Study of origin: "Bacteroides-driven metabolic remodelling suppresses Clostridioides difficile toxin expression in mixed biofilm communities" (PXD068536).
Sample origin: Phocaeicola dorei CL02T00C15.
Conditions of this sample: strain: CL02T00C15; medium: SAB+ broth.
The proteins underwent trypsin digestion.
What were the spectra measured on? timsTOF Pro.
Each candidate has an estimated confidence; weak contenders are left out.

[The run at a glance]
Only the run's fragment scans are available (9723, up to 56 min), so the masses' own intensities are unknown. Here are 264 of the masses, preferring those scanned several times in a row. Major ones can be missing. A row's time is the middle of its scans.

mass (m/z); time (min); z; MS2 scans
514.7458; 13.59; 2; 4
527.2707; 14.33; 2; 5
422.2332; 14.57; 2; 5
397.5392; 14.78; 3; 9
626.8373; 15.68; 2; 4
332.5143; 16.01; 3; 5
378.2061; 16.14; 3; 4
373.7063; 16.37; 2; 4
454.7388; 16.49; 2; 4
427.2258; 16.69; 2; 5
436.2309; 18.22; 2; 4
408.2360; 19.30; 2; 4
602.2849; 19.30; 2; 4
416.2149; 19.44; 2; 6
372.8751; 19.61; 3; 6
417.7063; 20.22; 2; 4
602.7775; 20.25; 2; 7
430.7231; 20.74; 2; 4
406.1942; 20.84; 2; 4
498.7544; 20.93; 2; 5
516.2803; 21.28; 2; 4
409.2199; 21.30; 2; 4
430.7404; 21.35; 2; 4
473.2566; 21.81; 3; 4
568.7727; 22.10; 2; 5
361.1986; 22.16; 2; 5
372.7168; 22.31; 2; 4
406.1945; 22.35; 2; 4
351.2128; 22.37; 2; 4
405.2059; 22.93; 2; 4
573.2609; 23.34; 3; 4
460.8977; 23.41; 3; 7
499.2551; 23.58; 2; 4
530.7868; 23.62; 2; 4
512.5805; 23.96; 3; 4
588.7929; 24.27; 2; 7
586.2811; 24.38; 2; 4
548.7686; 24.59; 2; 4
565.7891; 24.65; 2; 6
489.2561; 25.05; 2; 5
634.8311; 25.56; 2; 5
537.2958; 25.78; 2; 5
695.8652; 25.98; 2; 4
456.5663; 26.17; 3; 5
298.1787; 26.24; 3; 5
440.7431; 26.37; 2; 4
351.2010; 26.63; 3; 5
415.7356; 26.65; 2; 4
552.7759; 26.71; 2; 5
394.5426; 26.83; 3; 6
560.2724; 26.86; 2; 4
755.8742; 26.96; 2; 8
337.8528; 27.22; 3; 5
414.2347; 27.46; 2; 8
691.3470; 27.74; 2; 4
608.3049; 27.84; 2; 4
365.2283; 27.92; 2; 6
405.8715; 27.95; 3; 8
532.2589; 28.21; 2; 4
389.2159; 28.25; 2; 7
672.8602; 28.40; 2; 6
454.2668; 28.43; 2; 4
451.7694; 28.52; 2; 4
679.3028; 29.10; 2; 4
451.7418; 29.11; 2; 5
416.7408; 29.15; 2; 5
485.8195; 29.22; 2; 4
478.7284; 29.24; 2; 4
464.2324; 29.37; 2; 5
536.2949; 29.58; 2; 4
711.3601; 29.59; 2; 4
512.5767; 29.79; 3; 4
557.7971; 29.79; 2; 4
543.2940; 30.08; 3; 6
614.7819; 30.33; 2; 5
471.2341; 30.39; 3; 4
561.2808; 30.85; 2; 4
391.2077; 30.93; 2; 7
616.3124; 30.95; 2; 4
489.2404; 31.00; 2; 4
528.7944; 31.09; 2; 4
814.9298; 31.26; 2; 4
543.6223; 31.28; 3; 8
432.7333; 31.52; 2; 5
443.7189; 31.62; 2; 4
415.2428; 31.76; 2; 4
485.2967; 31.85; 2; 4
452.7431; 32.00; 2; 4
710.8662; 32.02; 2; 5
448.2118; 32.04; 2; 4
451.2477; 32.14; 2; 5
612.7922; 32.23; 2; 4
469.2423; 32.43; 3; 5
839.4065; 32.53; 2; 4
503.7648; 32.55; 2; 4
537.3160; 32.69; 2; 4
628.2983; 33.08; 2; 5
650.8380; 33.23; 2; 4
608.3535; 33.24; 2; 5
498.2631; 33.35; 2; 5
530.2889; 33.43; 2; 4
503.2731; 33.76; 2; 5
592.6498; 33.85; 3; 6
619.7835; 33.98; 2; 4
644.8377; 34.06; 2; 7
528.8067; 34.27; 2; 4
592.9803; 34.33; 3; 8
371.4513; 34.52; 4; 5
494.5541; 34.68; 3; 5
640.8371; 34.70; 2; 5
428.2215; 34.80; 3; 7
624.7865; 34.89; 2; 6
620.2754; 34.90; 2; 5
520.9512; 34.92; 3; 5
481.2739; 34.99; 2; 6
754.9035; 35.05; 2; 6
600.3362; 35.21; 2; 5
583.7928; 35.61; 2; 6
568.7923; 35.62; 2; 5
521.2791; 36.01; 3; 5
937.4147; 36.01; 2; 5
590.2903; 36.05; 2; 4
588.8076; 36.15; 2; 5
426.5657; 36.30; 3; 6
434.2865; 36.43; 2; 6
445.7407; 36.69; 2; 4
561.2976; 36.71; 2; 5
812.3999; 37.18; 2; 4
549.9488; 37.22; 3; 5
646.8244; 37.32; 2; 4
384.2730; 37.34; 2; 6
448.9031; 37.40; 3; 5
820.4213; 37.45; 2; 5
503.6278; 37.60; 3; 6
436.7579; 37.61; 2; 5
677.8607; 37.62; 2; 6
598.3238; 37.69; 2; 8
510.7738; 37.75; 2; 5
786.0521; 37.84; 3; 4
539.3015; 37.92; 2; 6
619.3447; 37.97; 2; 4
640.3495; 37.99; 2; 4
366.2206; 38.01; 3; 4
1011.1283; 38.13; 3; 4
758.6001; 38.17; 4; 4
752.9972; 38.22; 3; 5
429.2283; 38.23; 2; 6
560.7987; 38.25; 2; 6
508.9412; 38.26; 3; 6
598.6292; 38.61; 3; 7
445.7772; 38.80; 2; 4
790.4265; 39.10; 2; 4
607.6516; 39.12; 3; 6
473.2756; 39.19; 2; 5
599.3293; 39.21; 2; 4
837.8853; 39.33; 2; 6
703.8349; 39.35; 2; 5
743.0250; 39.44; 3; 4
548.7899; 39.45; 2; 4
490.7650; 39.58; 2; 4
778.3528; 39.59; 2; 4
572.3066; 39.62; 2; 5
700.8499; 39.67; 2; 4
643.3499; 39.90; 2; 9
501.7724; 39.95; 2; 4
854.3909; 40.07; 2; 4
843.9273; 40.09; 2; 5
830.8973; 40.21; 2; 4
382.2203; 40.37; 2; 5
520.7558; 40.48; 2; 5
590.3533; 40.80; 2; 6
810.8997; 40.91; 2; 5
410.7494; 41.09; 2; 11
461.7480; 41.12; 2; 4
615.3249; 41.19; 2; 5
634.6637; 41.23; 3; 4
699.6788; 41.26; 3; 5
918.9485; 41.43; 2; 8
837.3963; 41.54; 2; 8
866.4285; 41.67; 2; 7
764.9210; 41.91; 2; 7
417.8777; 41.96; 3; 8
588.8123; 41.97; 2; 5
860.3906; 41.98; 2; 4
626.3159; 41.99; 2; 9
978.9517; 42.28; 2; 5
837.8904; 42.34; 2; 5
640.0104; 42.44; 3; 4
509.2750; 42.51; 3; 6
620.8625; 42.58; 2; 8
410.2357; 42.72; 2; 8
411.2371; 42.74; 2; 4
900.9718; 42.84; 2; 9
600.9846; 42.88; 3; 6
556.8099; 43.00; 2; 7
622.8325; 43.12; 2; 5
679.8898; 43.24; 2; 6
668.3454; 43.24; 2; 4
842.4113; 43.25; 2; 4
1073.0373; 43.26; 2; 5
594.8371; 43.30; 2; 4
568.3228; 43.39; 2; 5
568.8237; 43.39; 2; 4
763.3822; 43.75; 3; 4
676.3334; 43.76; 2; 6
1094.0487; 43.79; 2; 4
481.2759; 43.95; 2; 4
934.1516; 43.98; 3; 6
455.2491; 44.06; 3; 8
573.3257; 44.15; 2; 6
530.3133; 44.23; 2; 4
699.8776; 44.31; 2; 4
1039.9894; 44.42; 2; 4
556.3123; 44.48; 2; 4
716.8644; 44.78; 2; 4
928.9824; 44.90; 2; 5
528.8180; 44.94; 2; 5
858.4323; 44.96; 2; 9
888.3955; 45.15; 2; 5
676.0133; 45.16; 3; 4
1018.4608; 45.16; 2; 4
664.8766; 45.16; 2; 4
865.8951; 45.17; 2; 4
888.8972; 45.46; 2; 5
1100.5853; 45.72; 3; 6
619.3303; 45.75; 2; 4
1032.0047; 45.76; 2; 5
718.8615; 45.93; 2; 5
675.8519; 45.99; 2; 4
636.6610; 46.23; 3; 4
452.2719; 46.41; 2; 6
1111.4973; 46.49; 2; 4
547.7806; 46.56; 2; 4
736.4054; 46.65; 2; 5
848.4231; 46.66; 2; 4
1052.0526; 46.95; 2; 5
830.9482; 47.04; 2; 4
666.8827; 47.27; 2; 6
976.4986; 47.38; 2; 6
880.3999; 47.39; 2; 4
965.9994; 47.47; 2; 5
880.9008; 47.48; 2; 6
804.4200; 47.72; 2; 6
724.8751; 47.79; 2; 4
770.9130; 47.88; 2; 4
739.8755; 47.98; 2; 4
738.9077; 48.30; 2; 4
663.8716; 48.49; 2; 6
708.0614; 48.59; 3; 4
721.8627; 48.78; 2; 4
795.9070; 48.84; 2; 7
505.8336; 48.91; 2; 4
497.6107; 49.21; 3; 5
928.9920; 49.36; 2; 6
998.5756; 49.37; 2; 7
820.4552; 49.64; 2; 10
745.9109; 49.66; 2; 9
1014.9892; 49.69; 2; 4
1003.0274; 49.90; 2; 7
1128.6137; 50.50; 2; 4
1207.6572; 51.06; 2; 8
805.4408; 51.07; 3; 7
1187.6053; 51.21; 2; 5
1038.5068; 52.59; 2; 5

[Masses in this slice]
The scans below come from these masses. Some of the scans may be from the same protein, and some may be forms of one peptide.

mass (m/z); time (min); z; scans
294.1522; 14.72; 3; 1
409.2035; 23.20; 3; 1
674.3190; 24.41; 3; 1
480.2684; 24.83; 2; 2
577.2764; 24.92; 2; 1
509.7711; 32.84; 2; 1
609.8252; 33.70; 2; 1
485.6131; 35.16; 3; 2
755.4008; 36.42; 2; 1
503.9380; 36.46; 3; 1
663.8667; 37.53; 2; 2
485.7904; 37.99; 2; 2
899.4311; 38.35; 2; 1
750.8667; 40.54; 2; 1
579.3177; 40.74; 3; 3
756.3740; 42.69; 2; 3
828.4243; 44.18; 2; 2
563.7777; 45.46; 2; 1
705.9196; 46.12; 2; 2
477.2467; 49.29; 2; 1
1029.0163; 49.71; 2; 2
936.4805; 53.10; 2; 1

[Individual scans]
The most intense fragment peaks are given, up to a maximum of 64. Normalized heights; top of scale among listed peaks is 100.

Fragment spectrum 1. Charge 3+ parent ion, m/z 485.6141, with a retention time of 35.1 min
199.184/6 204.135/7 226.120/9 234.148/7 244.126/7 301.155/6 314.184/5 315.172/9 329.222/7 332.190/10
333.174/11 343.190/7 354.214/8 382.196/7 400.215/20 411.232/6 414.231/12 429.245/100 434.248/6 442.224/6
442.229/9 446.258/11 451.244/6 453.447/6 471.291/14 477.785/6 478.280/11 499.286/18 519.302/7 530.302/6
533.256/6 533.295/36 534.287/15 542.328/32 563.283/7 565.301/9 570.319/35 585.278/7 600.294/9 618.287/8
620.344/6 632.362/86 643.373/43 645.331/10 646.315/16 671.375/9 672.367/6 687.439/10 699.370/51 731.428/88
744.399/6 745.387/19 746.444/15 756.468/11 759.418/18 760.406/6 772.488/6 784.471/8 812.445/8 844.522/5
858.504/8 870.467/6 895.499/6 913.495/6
Explained peaks: y2 at 204.135, y3-NH3 at 315.172, y3 at 332.190, b4 at 400.215, y4-H2O at 411.232, y4 at 429.245, y8-H2O++ at 434.248, a5 at 471.291, b5 at 499.286, y10-H2O++ at 519.302, y5 at 542.328, b6 at 570.319, y6 at 643.373, b7 at 699.370, y7 at 756.468, b8 at 812.445, b9-H2O at 895.499, b9 at 913.495
First choice: KVGDVAEITIPQGK
Probability correct: 0.99
Other possibilities: none close
Protein: Transcription elongation factor GreA (greA, A0A5C6KY79)

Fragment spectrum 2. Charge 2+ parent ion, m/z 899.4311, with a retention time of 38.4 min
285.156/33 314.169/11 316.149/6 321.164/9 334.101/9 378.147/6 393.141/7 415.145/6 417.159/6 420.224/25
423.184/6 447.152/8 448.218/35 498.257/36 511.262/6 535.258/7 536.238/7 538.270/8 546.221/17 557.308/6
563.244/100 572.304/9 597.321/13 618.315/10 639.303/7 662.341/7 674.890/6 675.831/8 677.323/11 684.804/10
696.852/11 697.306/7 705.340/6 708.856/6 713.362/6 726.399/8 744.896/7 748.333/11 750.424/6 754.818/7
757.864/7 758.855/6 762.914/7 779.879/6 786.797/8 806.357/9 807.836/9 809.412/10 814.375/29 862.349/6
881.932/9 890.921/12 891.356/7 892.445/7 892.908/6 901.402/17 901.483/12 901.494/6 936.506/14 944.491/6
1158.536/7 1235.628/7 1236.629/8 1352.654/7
Explained peaks: b3 at 285.156, int(EVS) at 316.149, int(NYD) at 393.141, int(DPSD) at 415.145, a4 at 420.224, b4 at 448.218, y4 at 498.257, b5-NH3 at 546.221, b5 at 563.244, y5 at 597.321, y11++ at 618.315, int(PSDPIE) at 639.303, y12++ at 675.831, y14++ at 814.375, b8 at 862.349, precursor-NH3++ at 890.921, y8 at 936.506, y11 at 1235.628, y11 isotope at 1236.629
First choice: VANYDPSDPIEVSYTK
Probability correct: 0.90
Other possibilities: none close
Protein: Arylsulfatase (CE91St7_09510, A0AA37NI22)

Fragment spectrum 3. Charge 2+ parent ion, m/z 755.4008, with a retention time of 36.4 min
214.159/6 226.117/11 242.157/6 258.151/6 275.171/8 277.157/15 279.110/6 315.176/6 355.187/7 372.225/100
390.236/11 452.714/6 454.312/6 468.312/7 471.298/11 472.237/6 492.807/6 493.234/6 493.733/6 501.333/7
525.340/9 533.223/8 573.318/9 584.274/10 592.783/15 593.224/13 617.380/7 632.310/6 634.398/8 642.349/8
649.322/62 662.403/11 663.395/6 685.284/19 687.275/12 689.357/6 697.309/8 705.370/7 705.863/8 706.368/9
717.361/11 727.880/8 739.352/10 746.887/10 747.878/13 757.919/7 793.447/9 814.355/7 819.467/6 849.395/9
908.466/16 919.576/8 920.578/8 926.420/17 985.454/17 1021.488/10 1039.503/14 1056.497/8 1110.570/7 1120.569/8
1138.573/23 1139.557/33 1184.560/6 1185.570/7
Explained peaks: int(PQ) at 226.117, y2 at 275.171, y3 at 372.225, y4 at 471.298, y8++ at 493.234, y8++ isotope at 493.733, b5 at 525.340, y10-NH3++ at 584.274, y10++ at 592.783, y11++ at 649.322, b6 at 662.403, y12++ at 705.863, y12++ isotope at 706.368, y6 at 717.361, precursor-NH3++ at 746.887, b7 at 793.447, b8 at 908.466, y8 at 985.454, b9-H2O at 1021.488, b9 at 1039.503, y9 at 1056.497, b10-H2O at 1120.569, b10 at 1138.573, y10 at 1184.560, y10 isotope at 1185.570
First choice: VILQAHMDMVPQK
Probability correct: 0.99
Other possibilities: none close
Protein: Cytosol non-specific dipeptidase (QNN11_06165, A0AA95HWH5)

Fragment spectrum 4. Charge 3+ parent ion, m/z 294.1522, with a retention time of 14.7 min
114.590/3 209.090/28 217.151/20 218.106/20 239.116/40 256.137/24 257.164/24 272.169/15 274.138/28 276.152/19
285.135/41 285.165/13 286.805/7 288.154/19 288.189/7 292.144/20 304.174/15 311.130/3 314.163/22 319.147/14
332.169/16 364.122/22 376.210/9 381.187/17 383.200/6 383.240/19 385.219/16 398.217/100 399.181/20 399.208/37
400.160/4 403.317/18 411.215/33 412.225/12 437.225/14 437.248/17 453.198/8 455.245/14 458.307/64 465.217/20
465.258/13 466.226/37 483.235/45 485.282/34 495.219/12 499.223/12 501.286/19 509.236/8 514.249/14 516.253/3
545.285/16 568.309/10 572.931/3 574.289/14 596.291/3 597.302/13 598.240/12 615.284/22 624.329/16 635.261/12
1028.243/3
Explained peaks: b2 at 239.116, precursor-H2O+++ at 288.154, y3-NH3 at 381.187, y3 at 398.217, b4-H2O at 465.217, b4 at 483.235, y4 at 545.285
First choice: HTPFHNK
Probability correct: 0.70
Other possibilities: none close
Protein: Elongation factor Tu (tuf, A0A076J1Z5), if the peptide is right

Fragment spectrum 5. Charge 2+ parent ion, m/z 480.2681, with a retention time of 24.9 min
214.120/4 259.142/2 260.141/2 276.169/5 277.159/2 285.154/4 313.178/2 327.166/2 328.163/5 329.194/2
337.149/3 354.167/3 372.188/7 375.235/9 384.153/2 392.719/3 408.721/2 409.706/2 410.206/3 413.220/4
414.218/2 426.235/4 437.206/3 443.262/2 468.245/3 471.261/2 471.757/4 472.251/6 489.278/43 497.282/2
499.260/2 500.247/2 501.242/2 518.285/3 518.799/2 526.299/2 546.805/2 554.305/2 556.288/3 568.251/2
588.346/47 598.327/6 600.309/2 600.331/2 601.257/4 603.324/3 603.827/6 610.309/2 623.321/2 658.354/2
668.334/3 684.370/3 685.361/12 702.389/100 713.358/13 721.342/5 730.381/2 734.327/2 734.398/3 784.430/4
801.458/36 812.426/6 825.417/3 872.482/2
Explained peaks: no assignments
First choice: none found

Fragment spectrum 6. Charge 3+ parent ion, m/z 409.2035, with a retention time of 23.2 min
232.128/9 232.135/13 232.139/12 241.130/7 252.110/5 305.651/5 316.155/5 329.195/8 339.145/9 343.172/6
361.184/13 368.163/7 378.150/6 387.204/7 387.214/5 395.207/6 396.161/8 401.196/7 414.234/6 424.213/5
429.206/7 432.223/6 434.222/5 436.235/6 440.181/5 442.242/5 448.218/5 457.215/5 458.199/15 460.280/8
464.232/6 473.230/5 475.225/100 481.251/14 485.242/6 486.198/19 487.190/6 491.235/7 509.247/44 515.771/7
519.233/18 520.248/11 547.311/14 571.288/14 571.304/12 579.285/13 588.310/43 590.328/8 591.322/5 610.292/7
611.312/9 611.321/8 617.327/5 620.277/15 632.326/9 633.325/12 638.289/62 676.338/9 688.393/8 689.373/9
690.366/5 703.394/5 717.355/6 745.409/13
Explained peaks: y2 at 232.139, b3 at 252.110, b4 at 339.145, y3-H2O at 343.172, y3 at 361.184, b5-H2O at 378.150, int(HSGL) at 395.207, b5 at 396.161, b9-H2O++ at 424.213, y4-H2O at 457.215, y4-NH3 at 458.199, y4 at 475.225, a6 at 481.251, b6-H2O at 491.235, b6 at 509.247, y5-NH3 at 571.288, y5 at 588.310, a7 at 610.292, b7-H2O at 620.277, b7 at 638.289, y6 at 717.355
First choice: GGHSGLEINEGR
Probability correct: 0.99
Other possibilities: none close
Protein: Cytosol non-specific dipeptidase (QNN11_06165, A0AA95HWH5)

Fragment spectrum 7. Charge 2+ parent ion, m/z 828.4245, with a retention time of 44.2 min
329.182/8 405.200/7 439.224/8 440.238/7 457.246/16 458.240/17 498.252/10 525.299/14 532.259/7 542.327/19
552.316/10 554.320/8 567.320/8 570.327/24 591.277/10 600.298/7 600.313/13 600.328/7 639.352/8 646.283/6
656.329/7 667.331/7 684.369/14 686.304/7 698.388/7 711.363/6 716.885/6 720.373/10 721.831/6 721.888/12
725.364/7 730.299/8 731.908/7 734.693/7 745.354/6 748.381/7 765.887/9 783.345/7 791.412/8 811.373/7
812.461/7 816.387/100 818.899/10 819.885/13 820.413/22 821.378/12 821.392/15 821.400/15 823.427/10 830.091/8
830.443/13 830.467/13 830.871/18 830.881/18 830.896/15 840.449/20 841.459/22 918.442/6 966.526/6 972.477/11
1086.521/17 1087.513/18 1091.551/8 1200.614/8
Explained peaks: b4 at 329.182, y3 at 405.200, b6-H2O at 439.224, b6 at 457.246, a7 at 542.327, b7-H2O at 552.316, b7 at 570.327, y4 at 591.277, y10++ at 600.313, b8-NH3 at 667.331, b8 at 684.369, a10 at 812.461, y6 at 816.387, b10-NH3 at 823.427, b10 at 840.449, y8 at 972.477, y9 at 1086.521
First choice: GSALGALNGVPQWEEK
Probability correct: 0.90
Other possibilities: none close
Protein: Elongation factor Tu (tuf, A0A076J1Z5)

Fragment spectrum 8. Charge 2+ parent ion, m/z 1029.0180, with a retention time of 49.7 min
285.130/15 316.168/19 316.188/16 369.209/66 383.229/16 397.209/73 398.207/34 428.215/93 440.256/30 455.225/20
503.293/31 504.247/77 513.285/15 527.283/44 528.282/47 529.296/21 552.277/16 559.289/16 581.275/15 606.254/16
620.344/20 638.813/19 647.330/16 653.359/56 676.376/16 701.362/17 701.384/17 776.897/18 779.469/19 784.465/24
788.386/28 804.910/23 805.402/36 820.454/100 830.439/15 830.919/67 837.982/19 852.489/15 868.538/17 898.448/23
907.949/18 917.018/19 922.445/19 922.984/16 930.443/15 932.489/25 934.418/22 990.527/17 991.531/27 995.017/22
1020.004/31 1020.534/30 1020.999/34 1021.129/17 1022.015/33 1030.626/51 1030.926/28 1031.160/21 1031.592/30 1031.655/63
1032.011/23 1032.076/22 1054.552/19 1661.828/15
Explained peaks: no assignments
First choice: no reliable match

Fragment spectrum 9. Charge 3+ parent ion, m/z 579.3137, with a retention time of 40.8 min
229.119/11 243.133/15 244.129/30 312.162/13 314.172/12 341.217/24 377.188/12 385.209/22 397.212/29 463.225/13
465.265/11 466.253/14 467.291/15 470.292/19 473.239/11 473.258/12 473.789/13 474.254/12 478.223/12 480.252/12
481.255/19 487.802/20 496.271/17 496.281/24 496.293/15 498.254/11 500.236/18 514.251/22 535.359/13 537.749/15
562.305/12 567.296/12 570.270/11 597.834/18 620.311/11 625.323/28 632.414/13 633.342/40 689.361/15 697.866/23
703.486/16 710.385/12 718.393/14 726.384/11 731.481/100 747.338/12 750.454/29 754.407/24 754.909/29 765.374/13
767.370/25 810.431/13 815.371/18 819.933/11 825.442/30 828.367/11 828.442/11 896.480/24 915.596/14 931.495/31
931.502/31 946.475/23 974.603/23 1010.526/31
Explained peaks: b2 at 229.119, y10++ at 562.305, y11++ at 597.834, y12++ at 633.342, y13-NH3++ at 689.361, y13++ at 697.866, y14++ at 754.407, y14++ isotope at 754.909, y15-NH3++ at 810.431, y7 at 825.442, y8 at 896.480, y9 at 1010.526
First choice: VELEAAINATEIHTPK
Probability correct: 0.99
Other possibilities: none close
Protein: Malonyl CoA-acyl carrier protein transacylase (fabD, A0A5C6KSH2)

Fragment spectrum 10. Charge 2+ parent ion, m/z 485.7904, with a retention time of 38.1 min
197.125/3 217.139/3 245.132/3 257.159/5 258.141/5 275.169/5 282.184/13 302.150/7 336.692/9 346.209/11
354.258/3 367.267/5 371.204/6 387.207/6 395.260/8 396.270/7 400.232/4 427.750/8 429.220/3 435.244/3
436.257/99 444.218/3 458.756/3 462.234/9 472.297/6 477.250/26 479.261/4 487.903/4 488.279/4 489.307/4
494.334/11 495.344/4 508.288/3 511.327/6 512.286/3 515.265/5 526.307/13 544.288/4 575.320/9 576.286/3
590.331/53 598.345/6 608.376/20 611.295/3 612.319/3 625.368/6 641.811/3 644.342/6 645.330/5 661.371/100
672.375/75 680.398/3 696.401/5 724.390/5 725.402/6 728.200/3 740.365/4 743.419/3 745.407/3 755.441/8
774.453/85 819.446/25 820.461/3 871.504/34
Explained peaks: b2 at 197.125, y3-H2O at 257.159, y3-NH3 at 258.141, y3 at 275.169, y8-NH3++ at 427.750, y8++ at 436.257, y6-NH3 at 644.342, y6 at 661.371, b6 at 696.401, y7 at 774.453, y8 at 871.504
First choice: VPLSWLAGK
Probability correct: 0.30
Other possibilities: none close
Protein: FAD-dependent oxidoreductase (GKD17_14930, A0A858XPR0), if the peptide is right

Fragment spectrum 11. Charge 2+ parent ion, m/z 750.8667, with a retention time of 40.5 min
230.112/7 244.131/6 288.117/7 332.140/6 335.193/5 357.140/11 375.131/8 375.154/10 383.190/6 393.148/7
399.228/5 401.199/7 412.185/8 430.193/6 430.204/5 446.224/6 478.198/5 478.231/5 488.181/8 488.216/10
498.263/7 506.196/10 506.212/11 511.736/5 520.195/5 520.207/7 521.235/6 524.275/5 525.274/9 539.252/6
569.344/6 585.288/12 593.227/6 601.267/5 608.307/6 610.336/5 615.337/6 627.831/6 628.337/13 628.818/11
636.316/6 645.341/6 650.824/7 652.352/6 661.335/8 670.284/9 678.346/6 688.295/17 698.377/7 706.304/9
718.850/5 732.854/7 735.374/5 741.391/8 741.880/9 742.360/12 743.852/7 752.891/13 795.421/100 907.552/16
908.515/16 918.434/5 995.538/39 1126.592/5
Explained peaks: b3 at 288.117, y3 at 335.193, b4-H2O at 357.140, b4 at 375.154, int(SSMS) at 393.148, a5 at 478.198, b5-H2O at 488.181, y4 at 498.263, b5 at 506.196, y5 at 585.288, b6 at 593.227, y12++ at 650.824, b7-H2O at 688.295, y6 at 698.377, b7 at 706.304, precursor-NH3++ at 742.360, y7 at 795.421, y8 at 908.515, y9 at 995.538, y10 at 1126.592
First choice: AESSMSLPLSYTSK
Probability correct: 0.99
Other possibilities: none close
Protein: DUF5034 domain-containing protein (DWW04_05280, A0A412ZIW3)

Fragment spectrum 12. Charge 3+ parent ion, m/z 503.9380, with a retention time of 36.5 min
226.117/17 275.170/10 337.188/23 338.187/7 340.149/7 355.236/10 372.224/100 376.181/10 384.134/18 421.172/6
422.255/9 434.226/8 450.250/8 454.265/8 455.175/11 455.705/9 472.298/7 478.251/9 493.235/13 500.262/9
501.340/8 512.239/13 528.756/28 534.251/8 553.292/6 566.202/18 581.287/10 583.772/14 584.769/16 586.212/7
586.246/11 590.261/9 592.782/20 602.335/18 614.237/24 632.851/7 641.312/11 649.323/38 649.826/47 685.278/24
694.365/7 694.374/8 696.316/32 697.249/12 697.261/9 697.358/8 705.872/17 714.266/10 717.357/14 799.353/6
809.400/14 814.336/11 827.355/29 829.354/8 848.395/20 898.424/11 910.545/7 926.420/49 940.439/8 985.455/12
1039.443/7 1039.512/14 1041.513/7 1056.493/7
The same neutral mass as scan 3, at another charge and at about the same time. Recurring here: that scan's y3, y6, y8, y8++, y9, y10++, y11++ and y12++.
Explained peaks: y2 at 275.170, int(ILQ) at 355.236, y3 at 372.224, int(HMD) at 384.134, y4-NH3 at 454.265, y8++ at 493.235, y9++ at 528.756, y10-H2O++ at 583.772, y10++ at 592.782, y5 at 602.335, y11++ at 649.323, y11++ isotope at 649.826, y12-NH3++ at 697.358, y12++ at 705.872, y6 at 717.357, y7 at 848.395, y8 at 985.455, b9 at 1039.512, y9 at 1056.493
First choice: VILQAHMDMVPQK
Probability correct: 0.99
Other possibilities: none close
Protein: Cytosol non-specific dipeptidase (QNN11_06165, A0AA95HWH5)

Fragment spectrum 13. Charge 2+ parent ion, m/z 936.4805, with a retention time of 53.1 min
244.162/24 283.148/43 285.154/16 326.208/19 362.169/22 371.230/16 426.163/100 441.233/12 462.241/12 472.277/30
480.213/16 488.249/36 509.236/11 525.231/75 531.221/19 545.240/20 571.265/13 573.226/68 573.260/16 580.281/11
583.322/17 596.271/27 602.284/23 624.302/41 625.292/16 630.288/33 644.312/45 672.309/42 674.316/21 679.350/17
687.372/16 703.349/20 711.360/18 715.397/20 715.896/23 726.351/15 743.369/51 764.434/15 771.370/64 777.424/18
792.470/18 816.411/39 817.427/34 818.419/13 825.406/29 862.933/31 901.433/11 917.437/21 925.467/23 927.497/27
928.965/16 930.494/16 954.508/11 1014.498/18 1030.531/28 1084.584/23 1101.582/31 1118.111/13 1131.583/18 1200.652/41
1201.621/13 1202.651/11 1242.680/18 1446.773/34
Explained peaks: a2 at 283.148, int(DFV) at 362.169, int(VVAT) at 371.230, b3 at 426.163, y4 at 472.277, int(YDFV) at 525.231, a4 at 545.240, b4 at 573.226, a5 at 644.312, b5 at 672.309, y6 at 687.372, b6 at 771.370, y7 at 816.411, b15++ at 862.933, y9 at 1030.531, y10 at 1101.582, y11 at 1200.652, y13 at 1446.773
First choice: FYDFVVATLENTPVKE
Probability correct: 0.99
Other possibilities: none close
Protein: Cytosol non-specific dipeptidase (QNN11_06165, A0AA95HWH5)

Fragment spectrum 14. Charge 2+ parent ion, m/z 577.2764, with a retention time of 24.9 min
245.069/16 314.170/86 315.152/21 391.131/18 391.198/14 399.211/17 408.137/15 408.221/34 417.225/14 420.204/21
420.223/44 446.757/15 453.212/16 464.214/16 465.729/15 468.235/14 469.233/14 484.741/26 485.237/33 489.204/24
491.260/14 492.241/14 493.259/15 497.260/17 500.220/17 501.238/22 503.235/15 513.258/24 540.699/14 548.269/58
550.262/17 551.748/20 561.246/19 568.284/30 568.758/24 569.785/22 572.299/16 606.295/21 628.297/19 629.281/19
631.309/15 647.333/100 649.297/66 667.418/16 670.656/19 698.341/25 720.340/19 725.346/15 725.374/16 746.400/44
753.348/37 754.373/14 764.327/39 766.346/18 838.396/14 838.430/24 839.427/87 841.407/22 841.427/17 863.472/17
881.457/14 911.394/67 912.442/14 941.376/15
Explained peaks: b3 at 408.137, b4-H2O at 489.204, y5 at 548.269, precursor-NH3++ at 568.758, y6 at 647.333, y7 at 746.400
First choice: EDYVVDQTGK
Probability correct: 0.90
Other possibilities: none close
Protein: Major capsid protein (F2Z07_25670, A0A6L3IJV6)

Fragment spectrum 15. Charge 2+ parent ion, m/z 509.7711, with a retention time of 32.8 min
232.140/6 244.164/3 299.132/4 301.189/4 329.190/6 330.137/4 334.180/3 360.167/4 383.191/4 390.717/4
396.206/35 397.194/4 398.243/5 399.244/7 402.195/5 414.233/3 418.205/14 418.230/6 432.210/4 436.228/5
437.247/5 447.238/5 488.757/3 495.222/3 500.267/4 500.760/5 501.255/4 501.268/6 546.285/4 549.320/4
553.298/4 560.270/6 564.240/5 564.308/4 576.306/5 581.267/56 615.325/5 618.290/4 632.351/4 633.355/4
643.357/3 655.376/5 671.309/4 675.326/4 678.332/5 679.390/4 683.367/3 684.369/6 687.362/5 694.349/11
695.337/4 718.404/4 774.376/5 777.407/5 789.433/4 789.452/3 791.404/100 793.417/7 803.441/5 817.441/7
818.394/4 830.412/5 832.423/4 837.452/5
Explained peaks: y2 at 232.140, y3-NH3 at 330.137, y7++ at 396.206, y4 at 418.205, precursor-H2O++ at 500.760, precursor-NH3++ at 501.255, int(PIYAD) at 560.270, y5-NH3 at 564.240, y5 at 581.267, y6 at 694.349, y7-NH3 at 774.376, y7 at 791.404
First choice: NIPIYADGR
Probability correct: 0.99
Other possibilities: none close
Protein: Major capsid protein (F2Z07_25670, A0A6L3IJV6)

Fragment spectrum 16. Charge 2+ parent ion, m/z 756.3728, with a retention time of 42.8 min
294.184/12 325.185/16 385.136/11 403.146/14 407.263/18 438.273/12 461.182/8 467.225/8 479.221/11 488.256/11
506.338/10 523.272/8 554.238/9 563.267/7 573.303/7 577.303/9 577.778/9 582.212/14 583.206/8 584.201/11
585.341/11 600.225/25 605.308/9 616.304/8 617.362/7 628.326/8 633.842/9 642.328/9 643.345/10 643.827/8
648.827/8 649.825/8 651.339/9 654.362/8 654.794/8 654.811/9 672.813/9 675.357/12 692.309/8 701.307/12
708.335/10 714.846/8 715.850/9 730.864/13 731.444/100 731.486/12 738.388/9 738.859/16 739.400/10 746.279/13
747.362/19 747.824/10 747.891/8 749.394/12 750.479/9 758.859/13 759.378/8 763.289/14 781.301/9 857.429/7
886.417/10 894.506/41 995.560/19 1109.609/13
Explained peaks: y2 at 294.184, int(PQV) at 325.185, b4-H2O at 385.136, b4 at 403.146, y3 at 407.263, int(PQVL) at 438.273, y4 at 506.338, int(PQVLF) at 585.341, b6-H2O at 600.225, y5-NH3 at 617.362, y6 at 731.444, precursor-H2O++ at 747.362, b7-H2O at 763.289, b7 at 781.301, y7 at 894.506, y8 at 995.560, y9 at 1109.609
First choice: EGSENTYPQVLFK
Probability correct: 0.99
Other possibilities: none close
Protein: histidine kinase (rprX, A0A5M5ZYK5)

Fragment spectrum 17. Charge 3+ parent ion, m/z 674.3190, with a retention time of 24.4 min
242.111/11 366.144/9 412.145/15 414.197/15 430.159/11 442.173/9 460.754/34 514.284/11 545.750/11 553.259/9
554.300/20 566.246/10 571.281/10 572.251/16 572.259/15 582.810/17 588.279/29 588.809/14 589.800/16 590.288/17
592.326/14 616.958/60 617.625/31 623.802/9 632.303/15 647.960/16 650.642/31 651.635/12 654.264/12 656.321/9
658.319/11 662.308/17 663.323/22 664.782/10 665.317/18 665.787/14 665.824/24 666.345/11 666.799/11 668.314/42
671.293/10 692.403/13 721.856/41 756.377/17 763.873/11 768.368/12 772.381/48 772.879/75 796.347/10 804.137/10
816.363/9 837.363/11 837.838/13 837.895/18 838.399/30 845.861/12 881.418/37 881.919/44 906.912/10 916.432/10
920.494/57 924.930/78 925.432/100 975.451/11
Explained peaks: b3-H2O at 242.111, y10++ at 514.284, y11++ at 582.810, y6 at 592.326, y17+++ at 616.958, y18+++ at 650.642, b12++ at 665.787, precursor-H2O+++ at 668.314, y13++ at 721.856, y14-NH3++ at 763.873, y14++ at 772.381, y14++ isotope at 772.879, y15++ at 837.895, y15++ isotope at 838.399, b16++ at 845.861, y16++ at 881.418, y16++ isotope at 881.919, y17-NH3++ at 916.432, y17++ at 924.930, y17++ isotope at 925.432, y18++ at 975.451
First choice: ATSSMTYDHHAQVSSSIAK
Probability correct: 0.99
Other possibilities: none close
Protein: Elongation factor G (fusA, A0A076IXG3)

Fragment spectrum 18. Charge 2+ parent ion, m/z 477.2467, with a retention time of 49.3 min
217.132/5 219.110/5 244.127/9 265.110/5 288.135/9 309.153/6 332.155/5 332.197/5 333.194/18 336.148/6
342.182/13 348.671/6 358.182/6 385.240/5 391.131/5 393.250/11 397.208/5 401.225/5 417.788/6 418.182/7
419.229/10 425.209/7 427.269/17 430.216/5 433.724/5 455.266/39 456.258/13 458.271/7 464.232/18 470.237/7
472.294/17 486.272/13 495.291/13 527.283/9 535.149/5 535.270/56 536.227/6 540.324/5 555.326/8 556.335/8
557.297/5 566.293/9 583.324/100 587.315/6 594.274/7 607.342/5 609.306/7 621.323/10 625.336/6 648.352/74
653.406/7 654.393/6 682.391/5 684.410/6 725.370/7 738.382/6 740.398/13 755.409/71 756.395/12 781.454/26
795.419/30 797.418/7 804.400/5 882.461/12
Explained peaks: b3-H2O at 288.135, int(FLA) at 332.197, y2 at 333.194, b4-H2O at 401.225, b4 at 419.229, y3 at 464.232, y4 at 535.270, y5 at 648.352, y6 at 795.419, y7 at 882.461
First choice: ASFLAMWK
Probability correct: 0.99
Other possibilities: none close
Protein: Aminopeptidase (CE91St7_21250, A0A076J490)

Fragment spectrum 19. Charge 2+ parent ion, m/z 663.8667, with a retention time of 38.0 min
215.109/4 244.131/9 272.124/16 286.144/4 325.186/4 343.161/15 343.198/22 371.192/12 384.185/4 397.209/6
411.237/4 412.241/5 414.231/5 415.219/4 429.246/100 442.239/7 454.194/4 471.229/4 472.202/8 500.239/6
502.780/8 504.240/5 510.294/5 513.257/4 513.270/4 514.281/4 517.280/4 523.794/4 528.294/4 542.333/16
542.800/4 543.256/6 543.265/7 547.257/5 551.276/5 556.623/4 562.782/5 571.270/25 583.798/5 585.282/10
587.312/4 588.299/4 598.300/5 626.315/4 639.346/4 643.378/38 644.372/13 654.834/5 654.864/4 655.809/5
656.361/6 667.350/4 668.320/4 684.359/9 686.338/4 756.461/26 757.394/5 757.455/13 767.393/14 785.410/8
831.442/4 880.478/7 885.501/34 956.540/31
Compared with scan 1, the neutral mass is about 128.10 Da lighter. Recurring here: that scan's y4, y5, y6 and y7. Shifted by that mass: scan 1's b5 to 371.192 (b4 here), b7 to 571.270 (b6 here), b8 to 684.359 (b7 here), b9 to 785.410 (b8 here).
Explained peaks: a3 at 244.131, b3 at 272.124, int(GDVA) at 343.161, a4 at 343.198, b4 at 371.192, y4-H2O at 411.237, int(AEIT) at 415.219, y4 at 429.246, y5 at 542.333, b6 at 571.270, y6 at 643.378, precursor-H2O++ at 654.864, a7 at 656.361, b7 at 684.359, y7 at 756.461, b8-H2O at 767.393, b8 at 785.410, b9-H2O at 880.478, y8 at 885.501, y9 at 956.540
First choice: VGDVAEITIPQGK
Probability correct: 0.99
Other possibilities: none close
Protein: Transcription elongation factor GreA (greA, A0A5C6KY79)

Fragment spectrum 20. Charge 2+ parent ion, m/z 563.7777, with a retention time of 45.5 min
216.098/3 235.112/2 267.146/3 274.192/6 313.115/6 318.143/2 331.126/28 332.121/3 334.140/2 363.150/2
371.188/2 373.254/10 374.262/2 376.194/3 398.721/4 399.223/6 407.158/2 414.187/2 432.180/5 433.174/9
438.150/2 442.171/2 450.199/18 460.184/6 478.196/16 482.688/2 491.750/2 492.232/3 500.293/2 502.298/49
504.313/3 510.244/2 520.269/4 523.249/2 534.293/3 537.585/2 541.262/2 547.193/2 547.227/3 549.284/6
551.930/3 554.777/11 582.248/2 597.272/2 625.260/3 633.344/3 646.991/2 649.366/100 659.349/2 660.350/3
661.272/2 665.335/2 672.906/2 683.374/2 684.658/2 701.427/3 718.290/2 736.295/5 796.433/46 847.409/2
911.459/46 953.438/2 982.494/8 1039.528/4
Explained peaks: b3 at 216.098, y2 at 274.192, b4-H2O at 313.115, b4 at 331.126, int(ADF) at 334.140, y3 at 373.254, y6++ at 398.721, a5 at 450.199, b5-H2O at 460.184, b5 at 478.196, y8++ at 491.750, y4 at 502.298, y9++ at 520.269, precursor-H2O++ at 554.777, b6 at 625.260, y5 at 649.366, b7-H2O at 736.295, y6 at 796.433, y7 at 911.459, y8 at 982.494, y9 at 1039.528
First choice: SGADFFEVVR
Probability correct: 0.99
Other possibilities: none close
Protein: Elongation factor G (fusA, A0A076IXG3)

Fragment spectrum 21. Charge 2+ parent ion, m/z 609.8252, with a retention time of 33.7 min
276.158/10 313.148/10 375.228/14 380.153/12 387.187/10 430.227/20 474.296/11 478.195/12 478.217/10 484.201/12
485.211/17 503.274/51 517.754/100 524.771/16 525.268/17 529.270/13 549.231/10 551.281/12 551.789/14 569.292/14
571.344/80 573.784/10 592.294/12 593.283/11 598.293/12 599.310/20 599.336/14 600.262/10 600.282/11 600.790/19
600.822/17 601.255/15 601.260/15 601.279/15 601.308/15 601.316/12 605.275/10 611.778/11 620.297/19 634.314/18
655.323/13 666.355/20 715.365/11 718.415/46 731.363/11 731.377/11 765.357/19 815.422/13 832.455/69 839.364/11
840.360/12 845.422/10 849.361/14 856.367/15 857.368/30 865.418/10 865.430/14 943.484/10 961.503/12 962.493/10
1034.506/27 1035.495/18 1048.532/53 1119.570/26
Explained peaks: y2 at 276.158, y3 at 375.228, b4 at 387.187, y4 at 474.296, int(SENF) at 478.195, b5-NH3 at 484.201, y9++ at 524.771, y9++ isotope at 525.268, y10-H2O++ at 551.281, y5 at 571.344, precursor-H2O++ at 600.822, precursor-NH3++ at 601.308, y6 at 718.415, y7-NH3 at 815.422, y7 at 832.455, b9 at 943.484, y8 at 961.503, y9 at 1048.532, y10 at 1119.570
First choice: VASENFPVVEK
Probability correct: 0.99
Other possibilities: none close
Protein: beta-N-acetylhexosaminidase (GKD17_11490, A0A413GB18)

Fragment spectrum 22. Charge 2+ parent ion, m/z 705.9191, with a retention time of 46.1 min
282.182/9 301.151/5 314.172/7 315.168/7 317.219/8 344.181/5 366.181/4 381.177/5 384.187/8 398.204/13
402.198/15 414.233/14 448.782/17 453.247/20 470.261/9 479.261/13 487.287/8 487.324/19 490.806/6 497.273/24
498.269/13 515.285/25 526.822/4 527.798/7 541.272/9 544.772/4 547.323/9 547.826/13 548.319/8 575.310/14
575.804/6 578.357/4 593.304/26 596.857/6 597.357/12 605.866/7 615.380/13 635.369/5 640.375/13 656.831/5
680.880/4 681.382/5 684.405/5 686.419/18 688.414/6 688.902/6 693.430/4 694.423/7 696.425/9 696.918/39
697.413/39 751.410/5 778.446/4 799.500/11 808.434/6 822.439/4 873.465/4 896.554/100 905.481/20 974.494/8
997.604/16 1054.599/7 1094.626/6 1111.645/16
Explained peaks: b3-H2O at 282.182, int(SVN) at 301.151, int(VNT) at 315.168, y3 at 317.219, int(SVNT) at 402.198, b4 at 414.233, y9++ at 448.782, a5 at 487.287, y5 at 487.324, b5-H2O at 497.273, b5 at 515.285, y11-H2O++ at 547.323, y11-H2O++ isotope at 547.826, y12-H2O++ at 596.857, y12-NH3++ at 597.357, y12++ at 605.866, y6 at 615.380, y13-H2O++ at 640.375, y7 at 686.419, precursor-H2O++ at 696.918, precursor-NH3++ at 697.413, b8-H2O at 778.446, y8 at 799.500, y9 at 896.554, y10 at 997.604, b11 at 1094.626, y11 at 1111.645
First choice: ISVNTPIAQGLLGK
Probability correct: 0.99
Other possibilities: none close
Protein: Transcription elongation factor GreA (greA, A0A5C6KY79)

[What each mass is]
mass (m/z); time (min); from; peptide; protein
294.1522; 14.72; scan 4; HTPFHNK (uncertain); tuf, if the peptide is right
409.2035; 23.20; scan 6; GGHSGLEINEGR; Cytosol non-specific dipeptidase (A0AA95HWH5)
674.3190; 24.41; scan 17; ATSSMTYDHHAQVSSSIAK; fusA
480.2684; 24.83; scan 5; unassigned; -
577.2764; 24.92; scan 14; EDYVVDQTGK; Major capsid protein (A0A6L3IJV6)
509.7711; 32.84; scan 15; NIPIYADGR; Major capsid protein (A0A6L3IJV6)
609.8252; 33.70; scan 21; VASENFPVVEK; beta-N-acetylhexosaminidase (A0A413GB18)
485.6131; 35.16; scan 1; KVGDVAEITIPQGK; greA
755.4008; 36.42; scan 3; VILQAHMDMVPQK; Cytosol non-specific dipeptidase (A0AA95HWH5)
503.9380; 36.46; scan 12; VILQAHMDMVPQK; Cytosol non-specific dipeptidase (A0AA95HWH5)
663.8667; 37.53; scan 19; VGDVAEITIPQGK; greA
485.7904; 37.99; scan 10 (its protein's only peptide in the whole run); VPLSWLAGK (only a guess); FAD-dependent oxidoreductase (A0A858XPR0), if the peptide is right (rests on one peptide)
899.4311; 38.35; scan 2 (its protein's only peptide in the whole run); VANYDPSDPIEVSYTK; Arylsulfatase (A0AA37NI22) (rests on one peptide)
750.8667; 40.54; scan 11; AESSMSLPLSYTSK; DUF5034 domain-containing protein (A0A412ZIW3)
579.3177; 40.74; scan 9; VELEAAINATEIHTPK; fabD
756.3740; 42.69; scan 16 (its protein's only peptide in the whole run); EGSENTYPQVLFK; rprX (rests on one peptide)
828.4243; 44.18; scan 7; GSALGALNGVPQWEEK; tuf
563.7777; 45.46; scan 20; SGADFFEVVR; fusA
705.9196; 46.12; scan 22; ISVNTPIAQGLLGK; greA
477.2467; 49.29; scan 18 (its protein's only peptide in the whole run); ASFLAMWK; Aminopeptidase (A0A076J490) (rests on one peptide)
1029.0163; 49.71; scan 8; unassigned; -
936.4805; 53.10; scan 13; FYDFVVATLENTPVKE; Cytosol non-specific dipeptidase (A0AA95HWH5)

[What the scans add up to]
- Scans 1, 19 and 22: 3 peptides of Transcription elongation factor GreA (greA, A0A5C6KY79). These scans cover residues 117-144 of its 154 residues.
- Scans 3, 6, 12 and 13: 3 peptides of Cytosol non-specific dipeptidase (QNN11_06165, A0AA95HWH5). These scans cover residues 71-83, 213-224 and 471-486 of its 486 residues.
- Scans 14 and 15: 2 peptides of Major capsid protein (F2Z07_25670, A0A6L3IJV6). These scans cover residues 267-285 of its 360 residues.
- Scans 17 and 20: 2 peptides of Elongation factor G (fusA, A0A076IXG3). These scans cover residues 143-152 and 674-692 of its 705 residues.